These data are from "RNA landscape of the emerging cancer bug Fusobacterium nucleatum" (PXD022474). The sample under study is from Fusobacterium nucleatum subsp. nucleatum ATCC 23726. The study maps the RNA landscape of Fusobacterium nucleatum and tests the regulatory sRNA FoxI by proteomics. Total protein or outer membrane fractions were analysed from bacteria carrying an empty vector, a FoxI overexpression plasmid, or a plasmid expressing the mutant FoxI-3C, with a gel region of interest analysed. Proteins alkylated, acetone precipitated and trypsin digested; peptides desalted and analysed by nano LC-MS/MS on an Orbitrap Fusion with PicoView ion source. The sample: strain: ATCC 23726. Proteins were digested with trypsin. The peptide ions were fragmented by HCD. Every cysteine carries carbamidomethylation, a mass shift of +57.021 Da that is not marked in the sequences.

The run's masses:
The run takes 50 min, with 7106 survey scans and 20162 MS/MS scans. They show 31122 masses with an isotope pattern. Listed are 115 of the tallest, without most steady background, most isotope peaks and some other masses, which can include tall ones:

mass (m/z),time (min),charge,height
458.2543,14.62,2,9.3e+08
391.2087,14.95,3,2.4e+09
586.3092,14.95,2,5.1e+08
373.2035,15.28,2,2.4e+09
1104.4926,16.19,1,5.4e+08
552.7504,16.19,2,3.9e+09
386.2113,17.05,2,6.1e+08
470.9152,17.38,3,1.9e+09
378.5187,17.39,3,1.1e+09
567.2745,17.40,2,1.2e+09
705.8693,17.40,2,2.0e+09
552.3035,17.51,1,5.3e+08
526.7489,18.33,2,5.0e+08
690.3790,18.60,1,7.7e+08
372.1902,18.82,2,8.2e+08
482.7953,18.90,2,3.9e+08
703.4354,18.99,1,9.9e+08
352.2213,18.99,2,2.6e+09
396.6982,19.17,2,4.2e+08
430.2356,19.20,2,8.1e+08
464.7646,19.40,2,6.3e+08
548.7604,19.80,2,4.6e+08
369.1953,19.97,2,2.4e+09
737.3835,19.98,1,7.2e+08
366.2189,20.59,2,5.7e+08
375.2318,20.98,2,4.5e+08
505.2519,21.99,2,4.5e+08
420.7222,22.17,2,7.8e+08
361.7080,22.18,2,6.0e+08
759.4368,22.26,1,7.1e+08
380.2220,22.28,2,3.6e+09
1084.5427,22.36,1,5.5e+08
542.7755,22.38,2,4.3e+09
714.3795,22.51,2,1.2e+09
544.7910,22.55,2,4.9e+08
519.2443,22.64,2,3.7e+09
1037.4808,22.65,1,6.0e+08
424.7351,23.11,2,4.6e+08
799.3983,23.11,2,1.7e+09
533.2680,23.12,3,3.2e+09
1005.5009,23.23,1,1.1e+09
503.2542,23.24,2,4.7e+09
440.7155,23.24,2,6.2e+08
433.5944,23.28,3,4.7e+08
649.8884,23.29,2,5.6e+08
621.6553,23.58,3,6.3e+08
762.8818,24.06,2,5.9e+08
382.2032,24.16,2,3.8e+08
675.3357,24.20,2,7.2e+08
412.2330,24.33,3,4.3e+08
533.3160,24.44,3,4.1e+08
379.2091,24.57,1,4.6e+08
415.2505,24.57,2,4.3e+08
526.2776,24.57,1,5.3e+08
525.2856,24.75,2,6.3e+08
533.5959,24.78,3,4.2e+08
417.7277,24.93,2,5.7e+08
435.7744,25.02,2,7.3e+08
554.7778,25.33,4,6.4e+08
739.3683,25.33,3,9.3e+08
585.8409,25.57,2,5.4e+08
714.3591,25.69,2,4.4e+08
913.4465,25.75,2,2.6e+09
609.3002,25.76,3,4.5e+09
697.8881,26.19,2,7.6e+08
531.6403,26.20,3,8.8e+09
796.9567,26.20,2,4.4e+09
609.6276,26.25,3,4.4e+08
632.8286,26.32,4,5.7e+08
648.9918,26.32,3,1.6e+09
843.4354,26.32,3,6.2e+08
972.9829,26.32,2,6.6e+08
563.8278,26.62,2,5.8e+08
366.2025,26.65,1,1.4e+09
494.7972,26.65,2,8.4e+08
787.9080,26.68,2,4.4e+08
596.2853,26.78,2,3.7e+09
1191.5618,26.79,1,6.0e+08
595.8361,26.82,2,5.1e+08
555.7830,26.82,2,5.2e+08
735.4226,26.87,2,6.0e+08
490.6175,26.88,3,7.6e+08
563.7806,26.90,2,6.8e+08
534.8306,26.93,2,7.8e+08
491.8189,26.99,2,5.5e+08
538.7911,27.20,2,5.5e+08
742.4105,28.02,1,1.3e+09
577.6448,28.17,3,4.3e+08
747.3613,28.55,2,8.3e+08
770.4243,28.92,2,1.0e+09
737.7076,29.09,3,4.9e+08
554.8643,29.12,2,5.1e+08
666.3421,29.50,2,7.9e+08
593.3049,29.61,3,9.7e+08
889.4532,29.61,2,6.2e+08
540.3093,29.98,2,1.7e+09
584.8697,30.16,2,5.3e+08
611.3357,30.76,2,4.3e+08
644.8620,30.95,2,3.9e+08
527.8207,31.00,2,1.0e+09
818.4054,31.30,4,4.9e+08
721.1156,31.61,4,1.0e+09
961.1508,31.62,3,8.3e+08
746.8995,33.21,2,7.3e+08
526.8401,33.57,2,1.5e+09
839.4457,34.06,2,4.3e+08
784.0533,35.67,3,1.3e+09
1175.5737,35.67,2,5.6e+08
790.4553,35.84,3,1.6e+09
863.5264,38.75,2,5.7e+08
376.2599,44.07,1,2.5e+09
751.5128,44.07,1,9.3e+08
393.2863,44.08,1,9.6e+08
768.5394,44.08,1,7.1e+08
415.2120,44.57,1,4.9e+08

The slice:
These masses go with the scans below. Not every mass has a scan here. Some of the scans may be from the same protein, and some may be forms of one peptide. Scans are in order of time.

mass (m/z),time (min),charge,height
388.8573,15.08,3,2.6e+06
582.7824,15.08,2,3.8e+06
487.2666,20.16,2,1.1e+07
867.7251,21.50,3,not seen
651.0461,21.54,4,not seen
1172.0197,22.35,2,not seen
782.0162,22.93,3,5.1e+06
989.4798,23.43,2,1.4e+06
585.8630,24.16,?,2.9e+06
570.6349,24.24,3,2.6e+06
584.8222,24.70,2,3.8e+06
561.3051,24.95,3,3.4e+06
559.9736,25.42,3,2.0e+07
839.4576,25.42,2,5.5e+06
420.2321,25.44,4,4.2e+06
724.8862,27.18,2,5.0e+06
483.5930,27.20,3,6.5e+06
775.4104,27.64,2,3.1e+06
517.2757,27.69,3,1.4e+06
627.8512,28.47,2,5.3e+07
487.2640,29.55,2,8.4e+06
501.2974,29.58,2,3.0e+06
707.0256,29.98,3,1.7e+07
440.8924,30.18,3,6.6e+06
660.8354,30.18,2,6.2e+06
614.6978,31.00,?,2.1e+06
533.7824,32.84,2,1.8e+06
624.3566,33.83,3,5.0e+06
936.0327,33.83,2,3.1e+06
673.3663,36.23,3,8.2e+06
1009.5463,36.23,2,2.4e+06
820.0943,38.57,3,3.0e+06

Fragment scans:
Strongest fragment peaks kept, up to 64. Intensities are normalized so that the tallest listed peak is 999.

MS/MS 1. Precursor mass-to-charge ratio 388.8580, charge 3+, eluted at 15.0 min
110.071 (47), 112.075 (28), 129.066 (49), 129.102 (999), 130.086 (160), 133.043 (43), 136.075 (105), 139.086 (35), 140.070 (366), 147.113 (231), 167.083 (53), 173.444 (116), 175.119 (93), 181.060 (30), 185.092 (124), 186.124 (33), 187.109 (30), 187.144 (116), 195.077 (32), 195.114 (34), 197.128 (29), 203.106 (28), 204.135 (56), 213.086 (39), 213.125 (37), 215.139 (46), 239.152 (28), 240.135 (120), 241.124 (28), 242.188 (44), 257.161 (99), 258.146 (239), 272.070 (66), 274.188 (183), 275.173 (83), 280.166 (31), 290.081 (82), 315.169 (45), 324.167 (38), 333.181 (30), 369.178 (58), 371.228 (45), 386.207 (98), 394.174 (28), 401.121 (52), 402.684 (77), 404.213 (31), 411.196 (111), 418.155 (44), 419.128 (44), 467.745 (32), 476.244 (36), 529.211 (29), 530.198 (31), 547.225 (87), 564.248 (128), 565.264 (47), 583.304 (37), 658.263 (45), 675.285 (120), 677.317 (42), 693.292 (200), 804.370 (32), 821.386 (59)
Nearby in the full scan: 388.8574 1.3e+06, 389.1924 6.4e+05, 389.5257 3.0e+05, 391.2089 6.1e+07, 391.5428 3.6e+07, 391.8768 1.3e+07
Proposed sequence: ETLKECEQK
Est. probability: 99%
Peak labels:
129.102: y1-H2O
258.146: y2-NH3
147.113: y1
693.292: y5
130.086: y1-NH3
564.248: y4
675.285: y5-H2O
411.196: y6++
257.161: y2-H2O
386.207: y3-H2O
547.225: y4-NH3
275.173: y2
402.684: y6-NH3++
821.386: y6
371.228: int(LKE)
419.128: int(ECE)
133.043: C(cam) immonium
213.086: b2-H2O
583.304: b5-H2O
467.745: y7++
804.370: y6-NH3
404.213: y3
203.106: a2

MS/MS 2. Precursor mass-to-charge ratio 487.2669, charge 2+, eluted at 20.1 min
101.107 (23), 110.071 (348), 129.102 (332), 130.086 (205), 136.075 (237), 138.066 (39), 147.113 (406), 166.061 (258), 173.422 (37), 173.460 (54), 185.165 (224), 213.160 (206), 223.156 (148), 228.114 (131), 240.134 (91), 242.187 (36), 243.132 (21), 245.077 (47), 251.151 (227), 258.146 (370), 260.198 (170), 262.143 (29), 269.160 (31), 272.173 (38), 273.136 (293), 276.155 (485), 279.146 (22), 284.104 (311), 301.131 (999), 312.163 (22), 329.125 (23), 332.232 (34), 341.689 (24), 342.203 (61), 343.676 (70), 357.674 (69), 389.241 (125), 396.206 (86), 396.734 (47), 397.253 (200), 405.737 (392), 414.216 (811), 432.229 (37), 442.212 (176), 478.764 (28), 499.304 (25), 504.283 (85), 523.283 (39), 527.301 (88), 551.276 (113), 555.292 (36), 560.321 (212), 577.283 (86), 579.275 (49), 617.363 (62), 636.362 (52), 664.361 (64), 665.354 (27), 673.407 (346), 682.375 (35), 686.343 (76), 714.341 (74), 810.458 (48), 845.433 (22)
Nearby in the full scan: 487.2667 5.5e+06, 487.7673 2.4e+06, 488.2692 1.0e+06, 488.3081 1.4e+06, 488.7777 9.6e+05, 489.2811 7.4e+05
Proposed sequence: YHIYHLK
Est. probability: 99%
Peak labels:
301.131: b2
414.216: b3
147.113: y1
405.737: y6++
110.071: H immonium
673.407: y5
129.102: y1-H2O
273.136: a2
136.075: Y immonium
251.151: int(HI)
560.321: y4
130.086: y1-NH3
397.253: y3
260.198: y2
223.156: int(HI-CO)
551.276: int(HIYH)
527.301: int(IYHL)
396.206: b3-H2O
577.283: b4
686.343: a5
714.341: b5
357.674: b5++
810.458: y6
242.187: y2-H2O
101.107: K immonium

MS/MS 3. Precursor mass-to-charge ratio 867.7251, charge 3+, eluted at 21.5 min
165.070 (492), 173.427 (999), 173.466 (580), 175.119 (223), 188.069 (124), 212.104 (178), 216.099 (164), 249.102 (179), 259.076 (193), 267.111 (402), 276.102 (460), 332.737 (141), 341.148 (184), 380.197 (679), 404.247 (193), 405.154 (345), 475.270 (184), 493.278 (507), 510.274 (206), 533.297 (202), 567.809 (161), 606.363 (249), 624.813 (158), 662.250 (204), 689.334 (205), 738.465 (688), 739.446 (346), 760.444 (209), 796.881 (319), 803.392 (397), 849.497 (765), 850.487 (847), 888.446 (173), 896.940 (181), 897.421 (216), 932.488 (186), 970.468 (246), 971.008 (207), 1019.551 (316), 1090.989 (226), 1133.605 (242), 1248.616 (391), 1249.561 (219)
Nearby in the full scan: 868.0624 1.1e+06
Proposed sequence: M(ox)QEQEFSLSQEN(deam)NSGDKVEKEK
Est. probability: 60%
Alternatives: M(ox)QEQEFSLSQENN(deam)SGDKVEKEK (35%)
The doubt is over which residue is modified.
Peak labels for the first candidate:
276.102: b2
1248.616: y11
405.154: b3
796.881: y14++
1019.551: y9
970.468: y17++
1133.605: y10
510.274: y9++
689.334: y12++
662.250: b5
533.297: y4
259.076: b2-NH3
404.247: y3
341.148: b3-CH4SO
896.940: y16++
212.104: b2-CH4SO
624.813: y11++

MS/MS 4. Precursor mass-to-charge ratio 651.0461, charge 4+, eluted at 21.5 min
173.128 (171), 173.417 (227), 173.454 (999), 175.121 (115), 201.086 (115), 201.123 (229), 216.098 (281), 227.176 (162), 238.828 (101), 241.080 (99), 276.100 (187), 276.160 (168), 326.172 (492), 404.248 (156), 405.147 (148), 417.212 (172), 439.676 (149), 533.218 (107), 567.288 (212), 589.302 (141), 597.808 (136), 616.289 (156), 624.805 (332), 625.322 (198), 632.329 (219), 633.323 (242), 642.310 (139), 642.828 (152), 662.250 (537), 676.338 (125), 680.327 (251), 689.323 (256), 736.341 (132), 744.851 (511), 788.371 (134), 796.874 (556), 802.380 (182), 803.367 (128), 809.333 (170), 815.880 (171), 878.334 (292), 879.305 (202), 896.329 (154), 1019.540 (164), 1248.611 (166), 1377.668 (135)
Proposed sequence: M(ox)QEQEFSLSQEN(deam)NSGDKVEKEK
Est. probability: 75%
Alternatives: M(ox)QEQEFSLSQENN(deam)SGDKVEKEK (20%)
The doubt is over which residue is modified.
Peak labels for the first candidate:
796.874: y14++
662.250: b5
744.851: y13-NH3++
624.805: y11++
878.334: b7-H2O
216.098: int(SQ)
689.323: y12++
680.327: y12-H2O++
201.123: int(SL)
567.288: y10++
879.305: b7-NH3
276.100: b2
173.128: int(SL-CO)
276.160: y2
1248.611: y11
1019.540: y9
616.289: y11-NH3++
404.248: y3
896.329: b7
405.147: b3
1377.668: y12
788.371: y14-NH3++

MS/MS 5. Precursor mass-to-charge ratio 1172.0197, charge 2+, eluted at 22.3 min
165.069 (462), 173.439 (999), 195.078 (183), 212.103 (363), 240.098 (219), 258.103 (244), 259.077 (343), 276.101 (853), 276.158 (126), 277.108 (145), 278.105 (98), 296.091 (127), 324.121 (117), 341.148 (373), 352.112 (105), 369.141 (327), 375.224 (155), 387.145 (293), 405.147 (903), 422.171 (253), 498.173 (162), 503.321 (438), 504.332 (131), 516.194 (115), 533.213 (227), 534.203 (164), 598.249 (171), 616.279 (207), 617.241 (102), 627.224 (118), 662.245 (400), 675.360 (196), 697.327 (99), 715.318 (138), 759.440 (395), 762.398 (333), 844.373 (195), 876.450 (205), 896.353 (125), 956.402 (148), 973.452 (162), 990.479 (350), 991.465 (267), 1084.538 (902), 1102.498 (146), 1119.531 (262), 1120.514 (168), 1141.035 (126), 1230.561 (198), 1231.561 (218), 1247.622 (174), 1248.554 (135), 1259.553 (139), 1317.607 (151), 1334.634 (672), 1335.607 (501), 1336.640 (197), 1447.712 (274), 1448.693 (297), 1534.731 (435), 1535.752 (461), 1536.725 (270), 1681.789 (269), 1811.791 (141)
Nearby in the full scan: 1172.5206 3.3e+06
Proposed sequence: M(ox)QEQEFSLSQENNSGDKVEK
Est. probability: 99%
Peak labels:
405.147: b3
276.101: b2
1334.634: y12
503.321: y4
1534.731: y14
662.245: b5
341.148: b3-CH4SO
212.103: b2-CH4SO
990.479: y9
259.077: b2-NH3
762.398: y7
1447.712: y13
1681.789: y15
1119.531: y10
1231.561: y11-NH3 isotope
876.450: y8
1230.561: y11-NH3
675.360: y6
598.249: b5-CH4SO
973.452: y9-NH3
375.224: y3
1317.607: y12-NH3
1102.498: y10-NH3
276.158: y2
896.353: b7

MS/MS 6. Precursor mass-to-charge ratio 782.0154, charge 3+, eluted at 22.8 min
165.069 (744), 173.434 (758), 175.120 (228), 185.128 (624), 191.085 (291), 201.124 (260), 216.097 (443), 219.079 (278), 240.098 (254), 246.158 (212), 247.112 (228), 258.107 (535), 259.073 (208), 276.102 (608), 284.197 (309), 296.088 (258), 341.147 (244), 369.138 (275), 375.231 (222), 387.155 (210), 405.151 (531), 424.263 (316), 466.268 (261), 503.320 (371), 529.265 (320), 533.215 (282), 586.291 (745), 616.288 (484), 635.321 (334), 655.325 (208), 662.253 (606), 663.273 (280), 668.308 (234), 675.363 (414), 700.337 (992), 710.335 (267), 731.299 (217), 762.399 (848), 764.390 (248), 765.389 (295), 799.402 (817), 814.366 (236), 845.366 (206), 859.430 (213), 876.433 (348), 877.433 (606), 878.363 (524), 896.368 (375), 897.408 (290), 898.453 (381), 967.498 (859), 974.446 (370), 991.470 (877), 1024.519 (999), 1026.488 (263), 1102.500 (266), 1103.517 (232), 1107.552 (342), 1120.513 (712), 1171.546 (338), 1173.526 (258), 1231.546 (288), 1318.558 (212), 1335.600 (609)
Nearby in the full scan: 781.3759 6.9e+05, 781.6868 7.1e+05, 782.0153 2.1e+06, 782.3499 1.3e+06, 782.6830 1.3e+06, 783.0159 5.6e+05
Against scan 5, the neutral mass is about 1.00 Da heavier. Recurring here: scan 5's b2, b3, b5, y3, y4, y6 and y7. Shifted by that mass: scan 5's y8 to 877.433, y9 to 991.470, y10 to 1120.513.
Proposed sequence: M(ox)QEQEFSLSQENN(deam)SGDKVEK
Est. probability: 60%
Alternatives: M(ox)QEQEFSLSQEN(deam)NSGDKVEK (35%)
The doubt is over which residue is modified.
Peak labels for the first candidate:
991.470: y9
762.399: y7
1120.513: y10
1335.600: y12
276.102: b2
877.433: y8
662.253: b5
405.151: b3
675.363: y6
503.320: y4
974.446: y9-NH3
897.408: y16-H2O++
1231.546: y11-NH3
1102.500: y10-H2O
341.147: b3-CH4SO
668.308: y12++
375.231: y3
859.430: y8-H2O
1318.558: y12-NH3
387.155: int(EQE)
259.073: b2-NH3

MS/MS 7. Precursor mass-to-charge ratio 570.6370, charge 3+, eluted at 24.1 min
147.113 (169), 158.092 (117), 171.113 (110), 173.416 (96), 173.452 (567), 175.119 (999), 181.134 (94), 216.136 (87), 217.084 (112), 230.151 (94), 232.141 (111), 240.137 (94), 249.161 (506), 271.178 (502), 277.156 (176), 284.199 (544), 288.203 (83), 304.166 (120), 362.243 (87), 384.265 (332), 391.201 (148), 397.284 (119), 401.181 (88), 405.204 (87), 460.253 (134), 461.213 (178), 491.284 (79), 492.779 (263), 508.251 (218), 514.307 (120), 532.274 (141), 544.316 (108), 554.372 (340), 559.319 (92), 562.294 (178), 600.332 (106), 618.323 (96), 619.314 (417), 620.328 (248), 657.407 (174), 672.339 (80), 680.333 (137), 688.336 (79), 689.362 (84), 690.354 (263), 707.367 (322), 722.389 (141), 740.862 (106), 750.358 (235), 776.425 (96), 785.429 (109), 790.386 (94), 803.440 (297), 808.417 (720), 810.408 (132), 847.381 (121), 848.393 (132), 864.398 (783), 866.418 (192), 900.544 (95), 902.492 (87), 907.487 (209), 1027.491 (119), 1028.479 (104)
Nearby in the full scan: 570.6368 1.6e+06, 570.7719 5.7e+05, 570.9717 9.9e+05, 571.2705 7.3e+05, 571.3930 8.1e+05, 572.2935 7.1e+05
Proposed sequence: TKIEW(diox)LVTSEESKK
Est. probability: 85%
Alternatives: other (15%)
Peak labels:
808.417: y7
707.367: y6
803.440: b6
690.354: b5
620.328: y5
907.487: y8
147.113: y1
785.429: b6-H2O
230.151: b2
790.386: y7-H2O
362.243: y3
902.492: b7
689.362: y6-H2O
672.339: b5-H2O
491.284: y4

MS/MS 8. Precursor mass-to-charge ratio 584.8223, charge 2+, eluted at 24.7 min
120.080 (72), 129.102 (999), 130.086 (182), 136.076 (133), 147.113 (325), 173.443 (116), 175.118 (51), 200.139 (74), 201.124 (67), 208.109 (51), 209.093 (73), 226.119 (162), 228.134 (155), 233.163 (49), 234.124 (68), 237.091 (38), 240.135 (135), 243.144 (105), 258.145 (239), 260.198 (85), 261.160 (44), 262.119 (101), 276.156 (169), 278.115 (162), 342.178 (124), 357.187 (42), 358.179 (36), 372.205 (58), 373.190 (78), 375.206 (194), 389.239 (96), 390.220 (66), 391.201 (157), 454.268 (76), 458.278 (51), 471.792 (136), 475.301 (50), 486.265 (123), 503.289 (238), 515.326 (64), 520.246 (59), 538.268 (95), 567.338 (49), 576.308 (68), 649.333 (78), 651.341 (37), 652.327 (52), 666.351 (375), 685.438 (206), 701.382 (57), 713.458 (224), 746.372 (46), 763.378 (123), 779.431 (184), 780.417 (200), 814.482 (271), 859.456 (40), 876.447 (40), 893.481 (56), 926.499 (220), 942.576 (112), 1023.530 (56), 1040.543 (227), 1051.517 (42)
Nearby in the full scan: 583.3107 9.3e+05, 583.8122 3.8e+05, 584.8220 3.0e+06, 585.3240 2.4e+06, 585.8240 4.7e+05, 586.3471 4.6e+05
Proposed sequence: KNFIYNIEK
Est. probability: 99%
Peak labels:
129.102: y1-H2O
666.351: b5
147.113: y1
258.145: y2-H2O
503.289: b4
1040.543: y8
926.499: y7
780.417: b6
375.206: int(NFI)
779.431: y6
130.086: y1-NH3
276.156: y2
226.119: b2-NH3
278.115: int(YN)
391.201: int(IYN)
228.134: int(NI)
136.076: Y immonium
486.265: b4-NH3
763.378: b6-NH3
243.144: b2
262.119: int(NF)
389.239: y3
538.268: int(NFIY)
373.190: b3-NH3
649.333: b5-NH3
200.139: int(NI-CO)
120.080: F immonium
576.308: p-NH3++
234.124: int(NF-CO)
390.220: b3
372.205: b3-H2O
1023.530: y8-NH3
893.481: b7
475.301: a4
233.163: int(FI-CO)
261.160: int(FI)
876.447: b7-NH3

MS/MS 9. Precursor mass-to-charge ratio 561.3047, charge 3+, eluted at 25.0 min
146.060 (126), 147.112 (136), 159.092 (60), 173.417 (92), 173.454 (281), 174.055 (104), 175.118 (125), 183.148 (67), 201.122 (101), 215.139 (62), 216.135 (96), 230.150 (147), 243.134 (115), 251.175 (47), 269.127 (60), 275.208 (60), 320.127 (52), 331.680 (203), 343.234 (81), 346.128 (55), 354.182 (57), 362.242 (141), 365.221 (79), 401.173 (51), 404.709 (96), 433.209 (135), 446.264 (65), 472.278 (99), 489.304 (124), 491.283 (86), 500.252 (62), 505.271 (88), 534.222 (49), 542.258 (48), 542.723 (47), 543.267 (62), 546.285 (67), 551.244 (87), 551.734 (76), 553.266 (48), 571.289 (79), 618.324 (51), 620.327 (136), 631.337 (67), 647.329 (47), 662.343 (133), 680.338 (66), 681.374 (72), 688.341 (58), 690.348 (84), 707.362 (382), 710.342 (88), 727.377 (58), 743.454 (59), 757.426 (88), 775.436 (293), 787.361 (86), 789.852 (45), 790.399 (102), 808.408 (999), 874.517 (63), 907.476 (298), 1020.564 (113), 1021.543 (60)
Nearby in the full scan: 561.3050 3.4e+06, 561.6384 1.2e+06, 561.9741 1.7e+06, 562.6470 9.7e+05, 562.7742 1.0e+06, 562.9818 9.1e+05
Relative to scan 7, this peptide measures about 28.00 Da lighter. Recurring here: scan 7's b2, y1, y3, y4, y5, y6, y7 and y8. Moved by the same mass: scan 7's b6 to 775.436.
Proposed sequence: TKIEW(kyn)LVTSEESKK
Est. probability: 90%
Peak labels:
808.408: y7
707.362: y6
907.476: y8
775.436: b6
331.680: b5++
230.150: b2
362.242: y3
147.112: y1
620.327: y5
433.209: int(IEW(kyn))
243.134: int(IE)
1020.564: y9
790.399: y7-H2O
201.122: int(VT)
472.278: b4
216.135: int(SK)
404.709: y7++
757.426: b6-H2O
491.283: y4
343.234: b3
215.139: int(IE-CO)
159.092: W immonium
275.208: y2
354.182: y6++
346.128: int(SEE)
320.127: int(EW(kyn))

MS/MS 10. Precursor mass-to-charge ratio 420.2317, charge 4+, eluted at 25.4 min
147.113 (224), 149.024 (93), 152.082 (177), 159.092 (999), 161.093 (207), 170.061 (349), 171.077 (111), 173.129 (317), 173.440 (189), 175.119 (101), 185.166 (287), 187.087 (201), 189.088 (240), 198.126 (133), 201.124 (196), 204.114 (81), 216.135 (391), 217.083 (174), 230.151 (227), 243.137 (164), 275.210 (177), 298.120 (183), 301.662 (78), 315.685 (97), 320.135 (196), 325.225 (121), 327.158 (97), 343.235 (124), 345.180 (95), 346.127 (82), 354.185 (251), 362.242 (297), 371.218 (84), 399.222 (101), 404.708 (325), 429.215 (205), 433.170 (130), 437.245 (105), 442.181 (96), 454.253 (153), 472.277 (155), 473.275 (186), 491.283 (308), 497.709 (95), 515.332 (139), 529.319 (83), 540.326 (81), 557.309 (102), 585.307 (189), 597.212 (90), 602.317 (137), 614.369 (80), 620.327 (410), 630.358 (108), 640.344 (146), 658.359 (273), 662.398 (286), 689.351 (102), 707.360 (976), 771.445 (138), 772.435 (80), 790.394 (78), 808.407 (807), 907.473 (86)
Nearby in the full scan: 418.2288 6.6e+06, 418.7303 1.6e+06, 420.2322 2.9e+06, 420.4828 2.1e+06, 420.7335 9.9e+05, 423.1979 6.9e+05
Against scan 9, this peptide measures about 3.99 Da lighter. The peaks in common include that scan's y3, y4, y5, y6, y6++, y7, y7++ and y8. Moved by the same mass: scan 9's b6 to 771.445.
Proposed sequence: TKIEWLVTSEESKK
Est. probability: 99%
Peak labels:
159.092: W immonium
707.360: y6
808.407: y7
620.327: y5
216.135: int(SK)
404.708: y7++
173.129: int(VT-CO)
491.283: y4
362.242: y3
658.359: b5
354.185: y6++
189.088: int(TS)
230.151: b2
147.113: y1
161.093: int(TS-CO)
429.215: int(IEW)
201.124: int(VT)
473.275: y4-H2O
275.210: y2
217.083: int(SE)
472.277: b4
640.344: b5-H2O
771.445: b6
602.317: y5-H2O
198.126: int(SK-H2O)
343.235: b3
325.225: b3-H2O
171.077: int(TS-H2O)
689.351: y6-H2O
557.309: int(KIEW)
345.180: y6-H2O++
907.473: y8
346.127: int(SEE)
301.662: y5-H2O++
790.394: y7-H2O

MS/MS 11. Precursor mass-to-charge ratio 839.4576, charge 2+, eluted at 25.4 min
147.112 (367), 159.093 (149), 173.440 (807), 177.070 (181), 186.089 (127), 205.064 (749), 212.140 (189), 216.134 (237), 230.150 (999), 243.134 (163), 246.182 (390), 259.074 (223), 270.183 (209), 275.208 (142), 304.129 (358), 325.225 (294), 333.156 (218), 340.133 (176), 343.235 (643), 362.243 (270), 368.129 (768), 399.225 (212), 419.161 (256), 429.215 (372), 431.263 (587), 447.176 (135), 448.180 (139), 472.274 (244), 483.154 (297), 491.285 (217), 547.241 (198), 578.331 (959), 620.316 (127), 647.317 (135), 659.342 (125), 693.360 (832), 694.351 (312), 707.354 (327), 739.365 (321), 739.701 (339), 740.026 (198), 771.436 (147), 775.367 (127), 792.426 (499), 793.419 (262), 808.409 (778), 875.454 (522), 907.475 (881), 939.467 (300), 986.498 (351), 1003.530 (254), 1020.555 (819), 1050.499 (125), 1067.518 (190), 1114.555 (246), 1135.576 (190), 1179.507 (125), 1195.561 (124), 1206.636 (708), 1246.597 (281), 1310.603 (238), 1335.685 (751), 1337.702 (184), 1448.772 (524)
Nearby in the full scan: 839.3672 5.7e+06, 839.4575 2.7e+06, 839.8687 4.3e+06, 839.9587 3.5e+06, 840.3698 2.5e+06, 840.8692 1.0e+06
The same neutral mass as scan 10, in a different charge state and at about the same time. The peaks in common include scan 10's y1, y2, y3, y4, y5, y6, y7 and y8.
Proposed sequence: TKIEWLVTSEESKK
Est. probability: 99%
Peak labels:
230.150: b2
907.475: y8
693.360: b12-H2O++
1020.555: y9
808.409: y7
1335.685: y11
1206.636: y10
343.235: b3
1448.772: y12
429.215: int(IEW)
147.112: y1
707.354: y6
325.225: b3-H2O
362.243: y3
1003.530: y9-NH3
472.274: b4
216.134: int(SK)
491.285: y4
212.140: b2-H2O
243.134: int(IE)
159.093: W immonium
771.436: b6
275.208: y2
447.176: int(TSEE)
620.316: y5
659.342: y11-H2O++
Further peaks fit a co-eluting peptide: M(ox)GYDQQM(ox)VDFGQVK (2+, m/z 839.37): b2 205.064, y2 246.182, b3 368.129, y4 431.263, b4 483.154, y5 578.331, y7 792.426, y8 939.467, y9 1067.518, y11 1310.603

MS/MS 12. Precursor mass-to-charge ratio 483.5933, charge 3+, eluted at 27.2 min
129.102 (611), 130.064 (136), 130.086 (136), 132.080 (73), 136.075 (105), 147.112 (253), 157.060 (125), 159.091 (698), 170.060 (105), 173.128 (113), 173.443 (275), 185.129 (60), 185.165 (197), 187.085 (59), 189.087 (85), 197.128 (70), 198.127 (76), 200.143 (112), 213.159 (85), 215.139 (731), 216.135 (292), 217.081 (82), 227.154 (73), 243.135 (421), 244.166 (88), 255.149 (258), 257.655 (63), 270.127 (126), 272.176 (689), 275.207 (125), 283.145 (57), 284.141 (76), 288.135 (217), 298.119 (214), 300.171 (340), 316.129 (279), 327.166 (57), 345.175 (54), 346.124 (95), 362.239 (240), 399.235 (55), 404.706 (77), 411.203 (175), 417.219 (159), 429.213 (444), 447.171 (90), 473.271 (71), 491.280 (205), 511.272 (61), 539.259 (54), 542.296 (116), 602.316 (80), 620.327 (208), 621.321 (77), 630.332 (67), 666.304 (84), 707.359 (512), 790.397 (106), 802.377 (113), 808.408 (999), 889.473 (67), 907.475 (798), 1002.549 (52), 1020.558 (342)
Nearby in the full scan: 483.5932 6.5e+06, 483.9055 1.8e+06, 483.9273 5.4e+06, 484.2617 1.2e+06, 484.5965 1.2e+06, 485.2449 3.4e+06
Against scan 10, this peptide measures about 229.14 Da lighter. Recurring here: that scan's y2, y3, y4, y5, y6, y7, y7++ and y8. Moved by the same mass: that scan's b4 to 243.135 (b2 here), b5 to 429.213 (b3 here), b6 to 542.296 (b4 here).
Proposed sequence: IEWLVTSEESKK
Est. probability: 99%
Peak labels:
808.408: y7
907.475: y8
215.139: a2
159.091: W immonium
272.176: int(WL-CO)
129.102: y1-H2O
707.359: y6
429.213: b3
243.135: b2
1020.558: y9
300.171: int(WL)
216.135: int(SK)
316.129: int(EW)
147.112: y1
362.239: y3
288.135: int(EW-CO)
298.119: int(EW-H2O)
620.327: y5
491.280: y4
185.165: int(LV-CO)
411.203: b3-H2O
130.086: y1-NH3
275.207: y2
542.296: b4
790.397: y7-H2O
346.124: int(SEE)
447.171: int(TSEE)
189.087: int(TS)
213.159: int(LV)
217.081: int(SE)
602.316: y5-H2O
404.706: y7++
473.271: y4-H2O
889.473: y8-H2O
345.175: y6-H2O++
1002.549: y9-H2O

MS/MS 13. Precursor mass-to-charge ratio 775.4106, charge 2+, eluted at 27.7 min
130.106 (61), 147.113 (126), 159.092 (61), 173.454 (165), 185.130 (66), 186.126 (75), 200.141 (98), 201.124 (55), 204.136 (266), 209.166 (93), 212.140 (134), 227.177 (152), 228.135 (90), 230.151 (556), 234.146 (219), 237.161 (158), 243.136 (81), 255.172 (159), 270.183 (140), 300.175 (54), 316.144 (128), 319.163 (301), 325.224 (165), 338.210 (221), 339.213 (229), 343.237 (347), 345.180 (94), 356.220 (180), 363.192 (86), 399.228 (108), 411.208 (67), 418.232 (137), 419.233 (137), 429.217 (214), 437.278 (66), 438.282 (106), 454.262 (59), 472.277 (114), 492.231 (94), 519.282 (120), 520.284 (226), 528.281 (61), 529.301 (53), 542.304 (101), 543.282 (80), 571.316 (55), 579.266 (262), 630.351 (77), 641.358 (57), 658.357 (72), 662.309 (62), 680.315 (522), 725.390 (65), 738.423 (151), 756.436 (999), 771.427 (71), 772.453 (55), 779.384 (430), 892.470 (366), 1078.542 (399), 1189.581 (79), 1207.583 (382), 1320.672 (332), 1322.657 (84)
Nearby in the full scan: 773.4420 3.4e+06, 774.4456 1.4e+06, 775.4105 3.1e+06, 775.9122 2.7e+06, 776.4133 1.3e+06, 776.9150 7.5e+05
Relative to scan 10, the neutral mass is about 128.09 Da lighter. The peaks in common include that scan's b2, b3, b4, b5 and y1. Shifted by that mass: scan 10's y3 to 234.146 (y2 here), y4 to 363.192 (y3 here), y5 to 492.231 (y4 here), y6 to 579.266 (y5 here), y7 to 680.315 (y6 here).
Proposed sequence: TKIEWLVTSEESK
Est. probability: 99%
Peak labels:
230.151: b2
680.315: y6
779.384: y7
1078.542: y9
1207.583: y10
892.470: y8
343.237: b3
1320.672: y11
579.266: y5
234.146: y2
429.217: int(IEW)
325.224: b3-H2O
212.140: b2-H2O
147.113: y1
472.277: b4
542.304: int(IEWL)
492.231: y4
345.180: y3-H2O
363.192: y3
243.136: int(IE)
1189.581: y10-H2O
658.357: b5
411.208: int(IEW-H2O)
662.309: y6-H2O
159.092: W immonium
528.281: int(EWLV)
454.262: b4-H2O
201.124: int(VT)
300.175: int(WL)

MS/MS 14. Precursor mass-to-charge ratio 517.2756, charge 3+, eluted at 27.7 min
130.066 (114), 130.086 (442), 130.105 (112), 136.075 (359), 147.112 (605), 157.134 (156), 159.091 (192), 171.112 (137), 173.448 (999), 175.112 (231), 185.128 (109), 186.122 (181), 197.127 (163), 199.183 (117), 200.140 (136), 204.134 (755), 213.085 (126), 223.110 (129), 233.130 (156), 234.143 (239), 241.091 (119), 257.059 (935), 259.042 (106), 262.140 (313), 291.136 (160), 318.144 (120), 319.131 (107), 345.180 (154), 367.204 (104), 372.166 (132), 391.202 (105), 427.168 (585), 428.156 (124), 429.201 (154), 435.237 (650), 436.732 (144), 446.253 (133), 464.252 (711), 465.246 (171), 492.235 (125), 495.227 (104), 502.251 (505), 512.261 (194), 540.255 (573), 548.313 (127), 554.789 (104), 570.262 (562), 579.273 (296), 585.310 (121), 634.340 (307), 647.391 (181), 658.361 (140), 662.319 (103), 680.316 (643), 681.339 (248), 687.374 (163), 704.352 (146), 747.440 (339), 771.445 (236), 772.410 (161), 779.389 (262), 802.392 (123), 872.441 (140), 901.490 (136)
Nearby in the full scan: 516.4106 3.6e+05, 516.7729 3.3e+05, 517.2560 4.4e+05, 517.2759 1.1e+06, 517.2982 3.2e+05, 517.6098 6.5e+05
The same neutral mass as scan 13, in a different charge state and at about the same time. The peaks in common include that scan's b5, y1, y2, y4, y5, y6 and y7.
Proposed sequence: TKIEWLVTSEESK
Est. probability: 99%
Peak labels:
680.316: y6
147.112: y1
130.086: y1-NH3
579.273: y5
779.389: y7
234.143: y2
771.445: b6
159.091: W immonium
345.180: y3-H2O
658.361: b5
492.235: y4
585.310: b10-H2O++

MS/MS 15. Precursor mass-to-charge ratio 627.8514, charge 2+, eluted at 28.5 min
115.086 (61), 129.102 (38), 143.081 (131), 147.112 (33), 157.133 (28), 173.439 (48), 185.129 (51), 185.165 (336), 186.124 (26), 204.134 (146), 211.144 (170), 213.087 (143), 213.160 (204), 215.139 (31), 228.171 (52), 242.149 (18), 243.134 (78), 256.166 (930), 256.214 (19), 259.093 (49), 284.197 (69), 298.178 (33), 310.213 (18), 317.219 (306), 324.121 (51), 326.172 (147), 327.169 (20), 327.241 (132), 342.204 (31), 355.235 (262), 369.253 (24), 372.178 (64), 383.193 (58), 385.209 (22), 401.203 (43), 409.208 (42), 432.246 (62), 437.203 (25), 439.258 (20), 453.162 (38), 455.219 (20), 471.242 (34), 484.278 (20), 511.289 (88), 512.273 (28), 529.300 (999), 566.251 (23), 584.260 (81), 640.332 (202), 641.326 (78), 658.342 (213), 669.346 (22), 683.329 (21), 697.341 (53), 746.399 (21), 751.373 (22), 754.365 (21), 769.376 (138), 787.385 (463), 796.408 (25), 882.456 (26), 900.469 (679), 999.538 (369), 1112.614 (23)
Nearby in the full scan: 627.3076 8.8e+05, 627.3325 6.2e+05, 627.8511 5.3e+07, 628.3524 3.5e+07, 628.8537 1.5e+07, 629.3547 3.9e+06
Proposed sequence: AAIVIEEPDLGK
Est. probability: 99%
Peak labels:
529.300: y5
256.166: b3
900.469: y8
787.385: y7
999.538: y9
185.165: int(IV-CO)
317.219: y3
355.235: b4
658.342: y6
213.160: int(IV)
640.332: y6-H2O
326.172: int(PDL)
204.134: y2
213.087: int(PD)
769.376: y7-H2O
327.241: a4
143.081: b2
511.289: y5-H2O
243.134: int(IE)
284.197: int(AIV)
372.178: int(IEE)
432.246: y4
115.086: a2
383.193: int(PDLG)
228.171: a3
185.129: int(AI)
259.093: int(EE)
129.102: y1-H2O
471.242: int(VIEE)
147.112: y1
215.139: int(IE-CO)
342.204: int(VIE)
512.273: y5-NH3
157.133: int(AI-CO)
186.124: y2-H2O
882.456: y8-H2O
1112.614: y10

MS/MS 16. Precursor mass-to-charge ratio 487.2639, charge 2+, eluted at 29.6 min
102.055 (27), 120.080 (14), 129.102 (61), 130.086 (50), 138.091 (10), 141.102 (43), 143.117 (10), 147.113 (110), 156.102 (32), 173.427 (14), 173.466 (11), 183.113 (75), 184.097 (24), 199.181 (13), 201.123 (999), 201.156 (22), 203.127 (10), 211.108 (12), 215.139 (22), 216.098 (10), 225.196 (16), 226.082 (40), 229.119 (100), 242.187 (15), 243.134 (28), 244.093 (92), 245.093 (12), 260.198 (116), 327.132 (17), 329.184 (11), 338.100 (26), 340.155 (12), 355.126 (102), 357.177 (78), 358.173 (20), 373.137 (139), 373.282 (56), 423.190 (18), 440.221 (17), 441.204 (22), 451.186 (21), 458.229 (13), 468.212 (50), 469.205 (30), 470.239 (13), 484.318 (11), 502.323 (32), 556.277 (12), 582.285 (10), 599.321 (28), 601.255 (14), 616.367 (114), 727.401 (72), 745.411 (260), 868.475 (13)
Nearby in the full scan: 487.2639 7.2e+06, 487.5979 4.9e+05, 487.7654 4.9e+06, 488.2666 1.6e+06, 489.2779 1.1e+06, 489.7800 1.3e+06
Proposed sequence: DLENELLK
Est. probability: 50%
Alternatives: DIENEIIK (50%)
The sequence fits with Ile and with Leu.
Peak labels for the first candidate:
201.123: a2
745.411: y6
373.137: int(ENE)
260.198: y2
616.367: y5
147.113: y1
355.126: int(ENE-H2O)
229.119: b2
244.093: int(EN)
357.177: int(LEN)
727.401: y6-H2O
129.102: y1-H2O
373.282: y3
130.086: y1-NH3
226.082: int(EN-H2O)
502.323: y4
243.134: int(LE)
102.055: E immonium
215.139: int(LE-CO)
242.187: y2-H2O
211.108: b2-H2O
340.155: b3-H2O
484.318: y4-H2O
216.098: int(EN-CO)

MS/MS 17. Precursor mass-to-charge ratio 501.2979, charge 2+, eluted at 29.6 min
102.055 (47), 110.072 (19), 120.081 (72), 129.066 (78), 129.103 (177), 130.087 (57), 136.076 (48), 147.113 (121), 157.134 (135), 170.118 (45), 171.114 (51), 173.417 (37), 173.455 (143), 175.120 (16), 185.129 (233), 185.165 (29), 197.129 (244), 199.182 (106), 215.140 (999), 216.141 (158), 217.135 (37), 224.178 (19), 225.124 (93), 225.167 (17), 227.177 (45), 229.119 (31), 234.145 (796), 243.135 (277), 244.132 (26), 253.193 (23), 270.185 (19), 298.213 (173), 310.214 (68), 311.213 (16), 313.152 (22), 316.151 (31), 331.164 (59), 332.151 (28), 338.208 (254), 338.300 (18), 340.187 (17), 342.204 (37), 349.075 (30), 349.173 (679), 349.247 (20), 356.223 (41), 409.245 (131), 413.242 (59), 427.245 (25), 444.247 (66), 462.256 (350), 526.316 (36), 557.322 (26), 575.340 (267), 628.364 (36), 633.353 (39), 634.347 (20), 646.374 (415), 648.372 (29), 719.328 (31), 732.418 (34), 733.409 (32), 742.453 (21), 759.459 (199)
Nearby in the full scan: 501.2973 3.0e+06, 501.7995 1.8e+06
Proposed sequence: EIIALIN(deam)SK
Est. probability: 99%
Peak labels:
215.140: a2
234.145: y2
349.173: y3
646.374: y6
462.256: y4
243.135: b2
575.340: y5
338.208: b3-H2O
185.129: int(IA)
759.459: y7
129.103: y1-H2O
298.213: int(IIA)
216.141: a2 isotope
157.134: int(IA-CO)
409.245: b4-H2O
147.113: y1
199.182: int(II-CO)
225.124: b2-H2O
444.247: y4-H2O
413.242: int(ALIN(deam))
331.164: y3-H2O
130.087: y1-NH3
102.055: a1
227.177: int(II)
356.223: b3
342.204: int(LIN(deam))
628.364: y6-H2O
316.151: int(IN(deam)S)
229.119: int(IN(deam))
332.151: y3-NH3

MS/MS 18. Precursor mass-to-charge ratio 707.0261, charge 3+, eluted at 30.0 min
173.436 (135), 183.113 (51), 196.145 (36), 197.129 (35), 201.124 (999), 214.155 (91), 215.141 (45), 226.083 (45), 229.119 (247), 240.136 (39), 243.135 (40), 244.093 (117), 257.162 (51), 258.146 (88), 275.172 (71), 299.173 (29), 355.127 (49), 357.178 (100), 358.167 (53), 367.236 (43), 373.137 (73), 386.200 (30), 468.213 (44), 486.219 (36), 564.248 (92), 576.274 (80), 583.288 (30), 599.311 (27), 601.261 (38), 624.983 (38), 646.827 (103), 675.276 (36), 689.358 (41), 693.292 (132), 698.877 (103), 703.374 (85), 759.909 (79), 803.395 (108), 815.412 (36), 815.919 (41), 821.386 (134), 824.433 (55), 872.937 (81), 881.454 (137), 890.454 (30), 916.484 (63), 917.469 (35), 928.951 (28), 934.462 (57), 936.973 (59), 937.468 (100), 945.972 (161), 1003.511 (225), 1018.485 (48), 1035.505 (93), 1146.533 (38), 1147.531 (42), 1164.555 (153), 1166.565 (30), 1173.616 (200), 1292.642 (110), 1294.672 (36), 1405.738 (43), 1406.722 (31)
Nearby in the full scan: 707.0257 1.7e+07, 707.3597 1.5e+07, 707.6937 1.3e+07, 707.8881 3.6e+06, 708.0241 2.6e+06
Compared with scan 1, the neutral mass is about 954.50 Da heavier. Shared peaks include scan 1's y2, y4, y5 and y6.
Proposed sequence: DLENELLKETLKECEQK
Est. probability: 99%
Peak labels:
201.124: a2
229.119: b2
945.972: y15++
1164.555: y9
881.454: y14++
821.386: y6
693.292: y5
244.093: int(EN)
1292.642: y10
646.827: y10++
357.178: int(LEN)
937.468: y15-NH3++
1035.505: y8
564.248: y4
258.146: y2-NH3
703.374: y11++
872.937: y14-NH3++
759.909: y12++
373.137: int(ENE)
275.172: y2
936.973: y15-H2O++
934.462: y7
824.433: y13++
358.167: b3
257.162: y2-H2O
355.127: int(ENE-H2O)
1018.485: y8-NH3
226.083: int(EN-H2O)
215.141: int(TL)
1405.738: y11
1147.531: y9-NH3
815.919: y13-NH3++
243.135: int(LE)
1146.533: y9-H2O
486.219: int(LENE)
675.276: y5-H2O
197.129: int(TL-H2O)
386.200: y3-H2O

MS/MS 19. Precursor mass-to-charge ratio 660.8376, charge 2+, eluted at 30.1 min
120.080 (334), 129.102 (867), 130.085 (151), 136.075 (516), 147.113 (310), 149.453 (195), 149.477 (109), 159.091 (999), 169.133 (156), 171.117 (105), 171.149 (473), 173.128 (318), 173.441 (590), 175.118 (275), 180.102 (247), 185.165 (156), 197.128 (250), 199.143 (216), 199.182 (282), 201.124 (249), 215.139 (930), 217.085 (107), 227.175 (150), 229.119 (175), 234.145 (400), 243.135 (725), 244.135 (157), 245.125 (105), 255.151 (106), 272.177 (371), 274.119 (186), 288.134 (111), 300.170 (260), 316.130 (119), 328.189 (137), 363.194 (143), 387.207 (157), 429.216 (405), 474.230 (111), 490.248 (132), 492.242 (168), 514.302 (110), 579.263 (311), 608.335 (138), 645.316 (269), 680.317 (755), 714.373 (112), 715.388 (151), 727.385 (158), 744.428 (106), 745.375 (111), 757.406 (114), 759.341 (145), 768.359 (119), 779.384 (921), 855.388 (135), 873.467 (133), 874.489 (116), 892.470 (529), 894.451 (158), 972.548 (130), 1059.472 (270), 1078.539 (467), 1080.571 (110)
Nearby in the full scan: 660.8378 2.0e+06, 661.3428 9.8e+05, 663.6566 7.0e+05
Compared with scan 12, the neutral mass is about 128.10 Da lighter. Recurring here: scan 12's b2, b3 and y1. Shifted by that mass: scan 12's y3 to 234.145 (y2 here), y5 to 492.242 (y4 here), y6 to 579.263 (y5 here), y7 to 680.317 (y6 here), y8 to 779.384 (y7 here).
Proposed sequence: IEWLVTSEESK
Est. probability: 99%
Peak labels:
159.091: W immonium
215.139: a2
779.384: y7
129.102: y1-H2O
680.317: y6
243.135: b2
892.470: y8
1078.539: y9
429.216: b3
234.145: y2
272.177: int(WL-CO)
173.128: int(VT-CO)
579.263: y5
147.113: y1
300.170: int(WL)
201.124: int(VT)
492.242: y4
130.085: y1-NH3
363.194: y3
316.130: int(EW)
474.230: y4-H2O
288.134: int(EW-CO)
217.085: int(SE)

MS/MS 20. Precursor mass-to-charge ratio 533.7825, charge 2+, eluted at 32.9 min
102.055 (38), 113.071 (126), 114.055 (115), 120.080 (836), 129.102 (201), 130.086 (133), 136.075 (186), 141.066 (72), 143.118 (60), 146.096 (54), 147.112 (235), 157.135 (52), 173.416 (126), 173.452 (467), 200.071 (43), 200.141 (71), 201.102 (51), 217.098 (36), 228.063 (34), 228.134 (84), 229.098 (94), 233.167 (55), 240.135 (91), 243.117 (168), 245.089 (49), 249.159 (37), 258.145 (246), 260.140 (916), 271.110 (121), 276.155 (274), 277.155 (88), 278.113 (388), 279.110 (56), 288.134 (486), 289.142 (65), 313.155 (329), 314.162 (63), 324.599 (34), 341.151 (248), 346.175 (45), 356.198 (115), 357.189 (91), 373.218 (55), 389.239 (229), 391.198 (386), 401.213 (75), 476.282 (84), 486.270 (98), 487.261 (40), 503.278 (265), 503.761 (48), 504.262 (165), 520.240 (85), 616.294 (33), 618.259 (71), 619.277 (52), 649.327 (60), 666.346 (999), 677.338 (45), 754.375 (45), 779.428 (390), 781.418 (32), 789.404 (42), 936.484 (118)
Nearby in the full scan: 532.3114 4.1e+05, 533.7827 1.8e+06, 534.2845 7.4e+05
Relative to scan 8, the neutral mass is about 102.08 Da lighter. Shared peaks include that scan's y1, y2, y3 and y6. Shifted by that mass: scan 8's b2 to 141.066 (b1 here), b3 to 288.134 (b2 here).
Proposed sequence: (+26)-NFIYNIEK
Est. probability: 80%
Alternatives: other (20%)
Peak labels:
666.346: y5
260.140: a2
120.080: F immonium
288.134: b2
779.428: y6
278.113: int(YN)
391.198: int(IYN)
276.155: y2
503.278: y4
258.145: y2-H2O
147.112: y1
389.239: y3
129.102: y1-H2O
136.075: Y immonium
130.086: y1-NH3
113.071: a1
271.110: b2-NH3
277.155: int(IY)
520.240: int(YNIE)
228.134: int(NI)
141.066: b1
200.141: int(NI-CO)
102.055: E immonium
249.159: int(IY-CO)

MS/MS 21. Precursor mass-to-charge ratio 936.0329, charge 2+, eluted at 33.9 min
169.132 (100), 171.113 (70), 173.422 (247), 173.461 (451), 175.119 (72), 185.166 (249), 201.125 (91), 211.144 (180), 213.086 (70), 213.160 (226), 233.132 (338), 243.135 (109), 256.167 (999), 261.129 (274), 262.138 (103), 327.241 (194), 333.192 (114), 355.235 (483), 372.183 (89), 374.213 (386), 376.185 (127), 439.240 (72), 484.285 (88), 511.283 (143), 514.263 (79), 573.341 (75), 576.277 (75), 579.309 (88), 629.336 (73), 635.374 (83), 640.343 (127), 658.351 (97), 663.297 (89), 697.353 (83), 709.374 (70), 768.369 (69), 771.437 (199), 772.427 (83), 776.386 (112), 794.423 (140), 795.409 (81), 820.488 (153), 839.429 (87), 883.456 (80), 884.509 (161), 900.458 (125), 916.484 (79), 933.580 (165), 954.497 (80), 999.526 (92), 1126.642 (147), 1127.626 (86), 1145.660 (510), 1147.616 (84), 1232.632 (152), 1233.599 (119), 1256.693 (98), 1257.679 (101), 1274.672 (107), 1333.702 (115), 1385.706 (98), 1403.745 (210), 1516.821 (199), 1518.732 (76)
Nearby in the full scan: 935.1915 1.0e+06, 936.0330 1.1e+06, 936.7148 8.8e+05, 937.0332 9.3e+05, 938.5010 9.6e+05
Relative to scan 15, this peptide measures about 616.36 Da heavier. Recurring here: scan 15's b3 and b4. Shifted by that mass: that scan's y2 to 820.488 (y7 here), y3 to 933.580 (y8 here), y5 to 1145.660 (y10 here), y7 to 1403.745 (y12 here), y8 to 1516.821 (y13 here).
Proposed sequence: AAIVIEEPDLGKFILDK
Est. probability: 99%
Peak labels:
256.167: b3
1145.660: y10
355.235: b4
1403.745: y12
1516.821: y13
327.241: a4
933.580: y8
820.488: y7
333.192: int(GKF)
262.138: y2
1257.679: y11-NH3
1385.706: y12-H2O
1256.693: y11-H2O
1127.626: y10-H2O
635.374: y5
573.341: y10++
629.336: y11-NH3++

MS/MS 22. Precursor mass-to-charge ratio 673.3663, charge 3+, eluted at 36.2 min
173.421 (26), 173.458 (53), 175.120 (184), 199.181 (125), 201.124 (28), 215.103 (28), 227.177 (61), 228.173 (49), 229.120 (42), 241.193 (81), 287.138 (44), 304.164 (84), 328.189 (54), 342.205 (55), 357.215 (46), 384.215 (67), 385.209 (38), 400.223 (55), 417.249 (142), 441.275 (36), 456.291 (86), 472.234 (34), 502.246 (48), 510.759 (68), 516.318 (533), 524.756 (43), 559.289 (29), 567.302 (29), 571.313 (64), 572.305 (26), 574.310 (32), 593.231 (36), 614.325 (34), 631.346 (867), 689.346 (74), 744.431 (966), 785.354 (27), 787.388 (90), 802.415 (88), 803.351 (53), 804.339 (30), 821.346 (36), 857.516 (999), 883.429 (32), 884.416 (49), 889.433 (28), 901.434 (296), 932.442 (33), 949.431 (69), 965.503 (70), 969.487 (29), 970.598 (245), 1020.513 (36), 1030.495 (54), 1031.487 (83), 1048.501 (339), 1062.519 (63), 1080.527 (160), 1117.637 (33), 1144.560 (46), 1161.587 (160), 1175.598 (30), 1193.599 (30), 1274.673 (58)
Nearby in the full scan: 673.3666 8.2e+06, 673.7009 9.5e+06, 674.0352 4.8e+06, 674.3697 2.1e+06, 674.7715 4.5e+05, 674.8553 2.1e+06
Proposed sequence: VKEVDTDNFLLIDVLER
Est. probability: 99%
Peak labels:
857.516: y7
744.431: y6
631.346: y5
516.318: y4
1048.501: b9
901.434: b8
970.598: y8
175.120: y1
1161.587: b10
417.249: y3
199.181: int(LL-CO)
787.388: b7
304.164: y2
571.313: b5
227.177: int(LL)
1274.673: b11
342.205: int(LID)
400.223: y3-NH3
1030.495: b9-H2O
328.189: int(IDV)
228.173: b2
357.215: b3
1144.560: b10-NH3
287.138: y2-NH3
524.756: b9++
229.120: int(EV)
441.275: int(LIDV)
1020.513: a9
883.429: b8-H2O
215.103: int(VD)
201.124: int(EV-CO)

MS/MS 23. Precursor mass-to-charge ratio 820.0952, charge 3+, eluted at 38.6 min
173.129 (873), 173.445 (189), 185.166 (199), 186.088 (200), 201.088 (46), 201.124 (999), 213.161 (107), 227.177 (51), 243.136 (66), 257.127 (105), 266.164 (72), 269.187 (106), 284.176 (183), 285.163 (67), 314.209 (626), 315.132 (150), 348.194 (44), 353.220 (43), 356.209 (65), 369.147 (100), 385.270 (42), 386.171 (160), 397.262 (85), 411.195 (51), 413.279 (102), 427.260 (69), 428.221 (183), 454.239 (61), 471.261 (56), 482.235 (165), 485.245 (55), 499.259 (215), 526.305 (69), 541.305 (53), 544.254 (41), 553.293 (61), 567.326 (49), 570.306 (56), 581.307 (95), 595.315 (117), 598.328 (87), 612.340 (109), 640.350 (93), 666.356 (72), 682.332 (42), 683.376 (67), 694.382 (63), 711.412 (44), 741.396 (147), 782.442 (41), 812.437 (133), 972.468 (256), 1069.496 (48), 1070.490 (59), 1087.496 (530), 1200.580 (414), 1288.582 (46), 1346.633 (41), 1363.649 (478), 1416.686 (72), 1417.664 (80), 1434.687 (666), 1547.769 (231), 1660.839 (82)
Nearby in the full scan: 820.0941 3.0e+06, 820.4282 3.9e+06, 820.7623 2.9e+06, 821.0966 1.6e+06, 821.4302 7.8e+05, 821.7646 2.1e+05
Proposed sequence: SLLVANAELIAYIDCATNELHK
Est. probability: 99%
Peak labels:
201.124: b2
173.129: a2
1434.687: y12
314.209: b3
1087.496: y9
1363.649: y11
1200.580: y10
972.468: y8
1547.769: y13
186.088: int(AN)
185.166: int(LV-CO)
428.221: int(NAEL)
284.176: y2
386.171: int(ANAE)
315.132: int(NAE)
741.396: y6
812.437: y7
213.161: int(LV)
257.127: int(ANA)
413.279: b4
640.350: y5
397.262: y3
1660.839: y14
1417.664: y12-NH3
1416.686: y12-H2O
266.164: y2-H2O
427.260: int(AELI)
526.305: y4
243.136: int(EL)
227.177: int(LL)
1069.496: y9-H2O
201.088: int(AE)
348.194: int(IAY)
682.332: y11++
544.254: y9++
1346.633: y11-NH3

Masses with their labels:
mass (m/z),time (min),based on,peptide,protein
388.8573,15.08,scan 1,ETLKECEQK,Uncharacterized protein (D5R9W8)
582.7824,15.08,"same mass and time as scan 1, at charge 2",ETLKECEQK,Uncharacterized protein (D5R9W8)
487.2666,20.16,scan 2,YHIYHLK,Uncharacterized protein (D5R9W8)
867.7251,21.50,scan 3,M(ox)QEQEFSLSQEN(deam)NSGDKVEKEK (site uncertain),Uncharacterized protein (D5R9W8)
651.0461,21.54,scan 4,M(ox)QEQEFSLSQEN(deam)NSGDKVEKEK (site uncertain),Uncharacterized protein (D5R9W8)
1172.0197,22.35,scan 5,M(ox)QEQEFSLSQENNSGDKVEK,Uncharacterized protein (D5R9W8)
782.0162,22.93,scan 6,M(ox)QEQEFSLSQENN(deam)SGDKVEK (site uncertain),Uncharacterized protein (D5R9W8)
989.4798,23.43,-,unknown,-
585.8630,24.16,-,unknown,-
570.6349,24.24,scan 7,TKIEW(diox)LVTSEESKK,Uncharacterized protein (D5R9W8)
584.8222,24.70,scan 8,KNFIYNIEK,Uncharacterized protein (D5R9W8)
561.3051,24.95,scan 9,TKIEW(kyn)LVTSEESKK,Uncharacterized protein (D5R9W8)
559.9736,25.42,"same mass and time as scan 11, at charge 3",TKIEWLVTSEESKK,Uncharacterized protein (D5R9W8)
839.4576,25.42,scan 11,TKIEWLVTSEESKK,Uncharacterized protein (D5R9W8)
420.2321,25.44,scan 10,TKIEWLVTSEESKK,Uncharacterized protein (D5R9W8)
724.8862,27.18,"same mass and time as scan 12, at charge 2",IEWLVTSEESKK,Uncharacterized protein (D5R9W8)
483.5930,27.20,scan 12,IEWLVTSEESKK,Uncharacterized protein (D5R9W8)
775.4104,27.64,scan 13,TKIEWLVTSEESK,Uncharacterized protein (D5R9W8)
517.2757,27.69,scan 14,TKIEWLVTSEESK,Uncharacterized protein (D5R9W8)
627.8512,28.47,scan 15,AAIVIEEPDLGK,Uncharacterized protein (D5R9W8)
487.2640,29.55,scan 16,DLENELLK (I or L uncertain),Uncharacterized protein (D5R9W8)
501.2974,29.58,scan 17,EIIALIN(deam)SK,Uncharacterized protein (D5R9W8)
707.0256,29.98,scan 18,DLENELLKETLKECEQK,Uncharacterized protein (D5R9W8)
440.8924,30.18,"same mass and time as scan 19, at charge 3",IEWLVTSEESK,Uncharacterized protein (D5R9W8)
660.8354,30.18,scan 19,IEWLVTSEESK,Uncharacterized protein (D5R9W8)
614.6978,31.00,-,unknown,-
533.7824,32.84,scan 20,(+26)-NFIYNIEK (uncertain),"Uncharacterized protein (D5R9W8), if the peptide is right"
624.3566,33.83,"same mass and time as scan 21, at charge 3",AAIVIEEPDLGKFILDK,Uncharacterized protein (D5R9W8)
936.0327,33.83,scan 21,AAIVIEEPDLGKFILDK,Uncharacterized protein (D5R9W8)
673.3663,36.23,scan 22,VKEVDTDNFLLIDVLER,Uncharacterized protein (D5R9W8)
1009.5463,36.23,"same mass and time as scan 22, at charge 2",VKEVDTDNFLLIDVLER,Uncharacterized protein (D5R9W8)
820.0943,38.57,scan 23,SLLVANAELIAYIDCATNELHK,Uncharacterized protein (D5R9W8)

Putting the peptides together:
- Scans 1, 2, 3, 4, 5, 6, 7, 8, 9, 10, 11, 12, 13, 14, 15, 16, 17, 18, 19, 21, 22 and 23: 16 peptides of Uncharacterized protein (HMPREF0397_0003, D5R9W8). These scans cover residues 1-31, 44-65 and 68-147 of its 329 residues. Scan 20 may belong here too.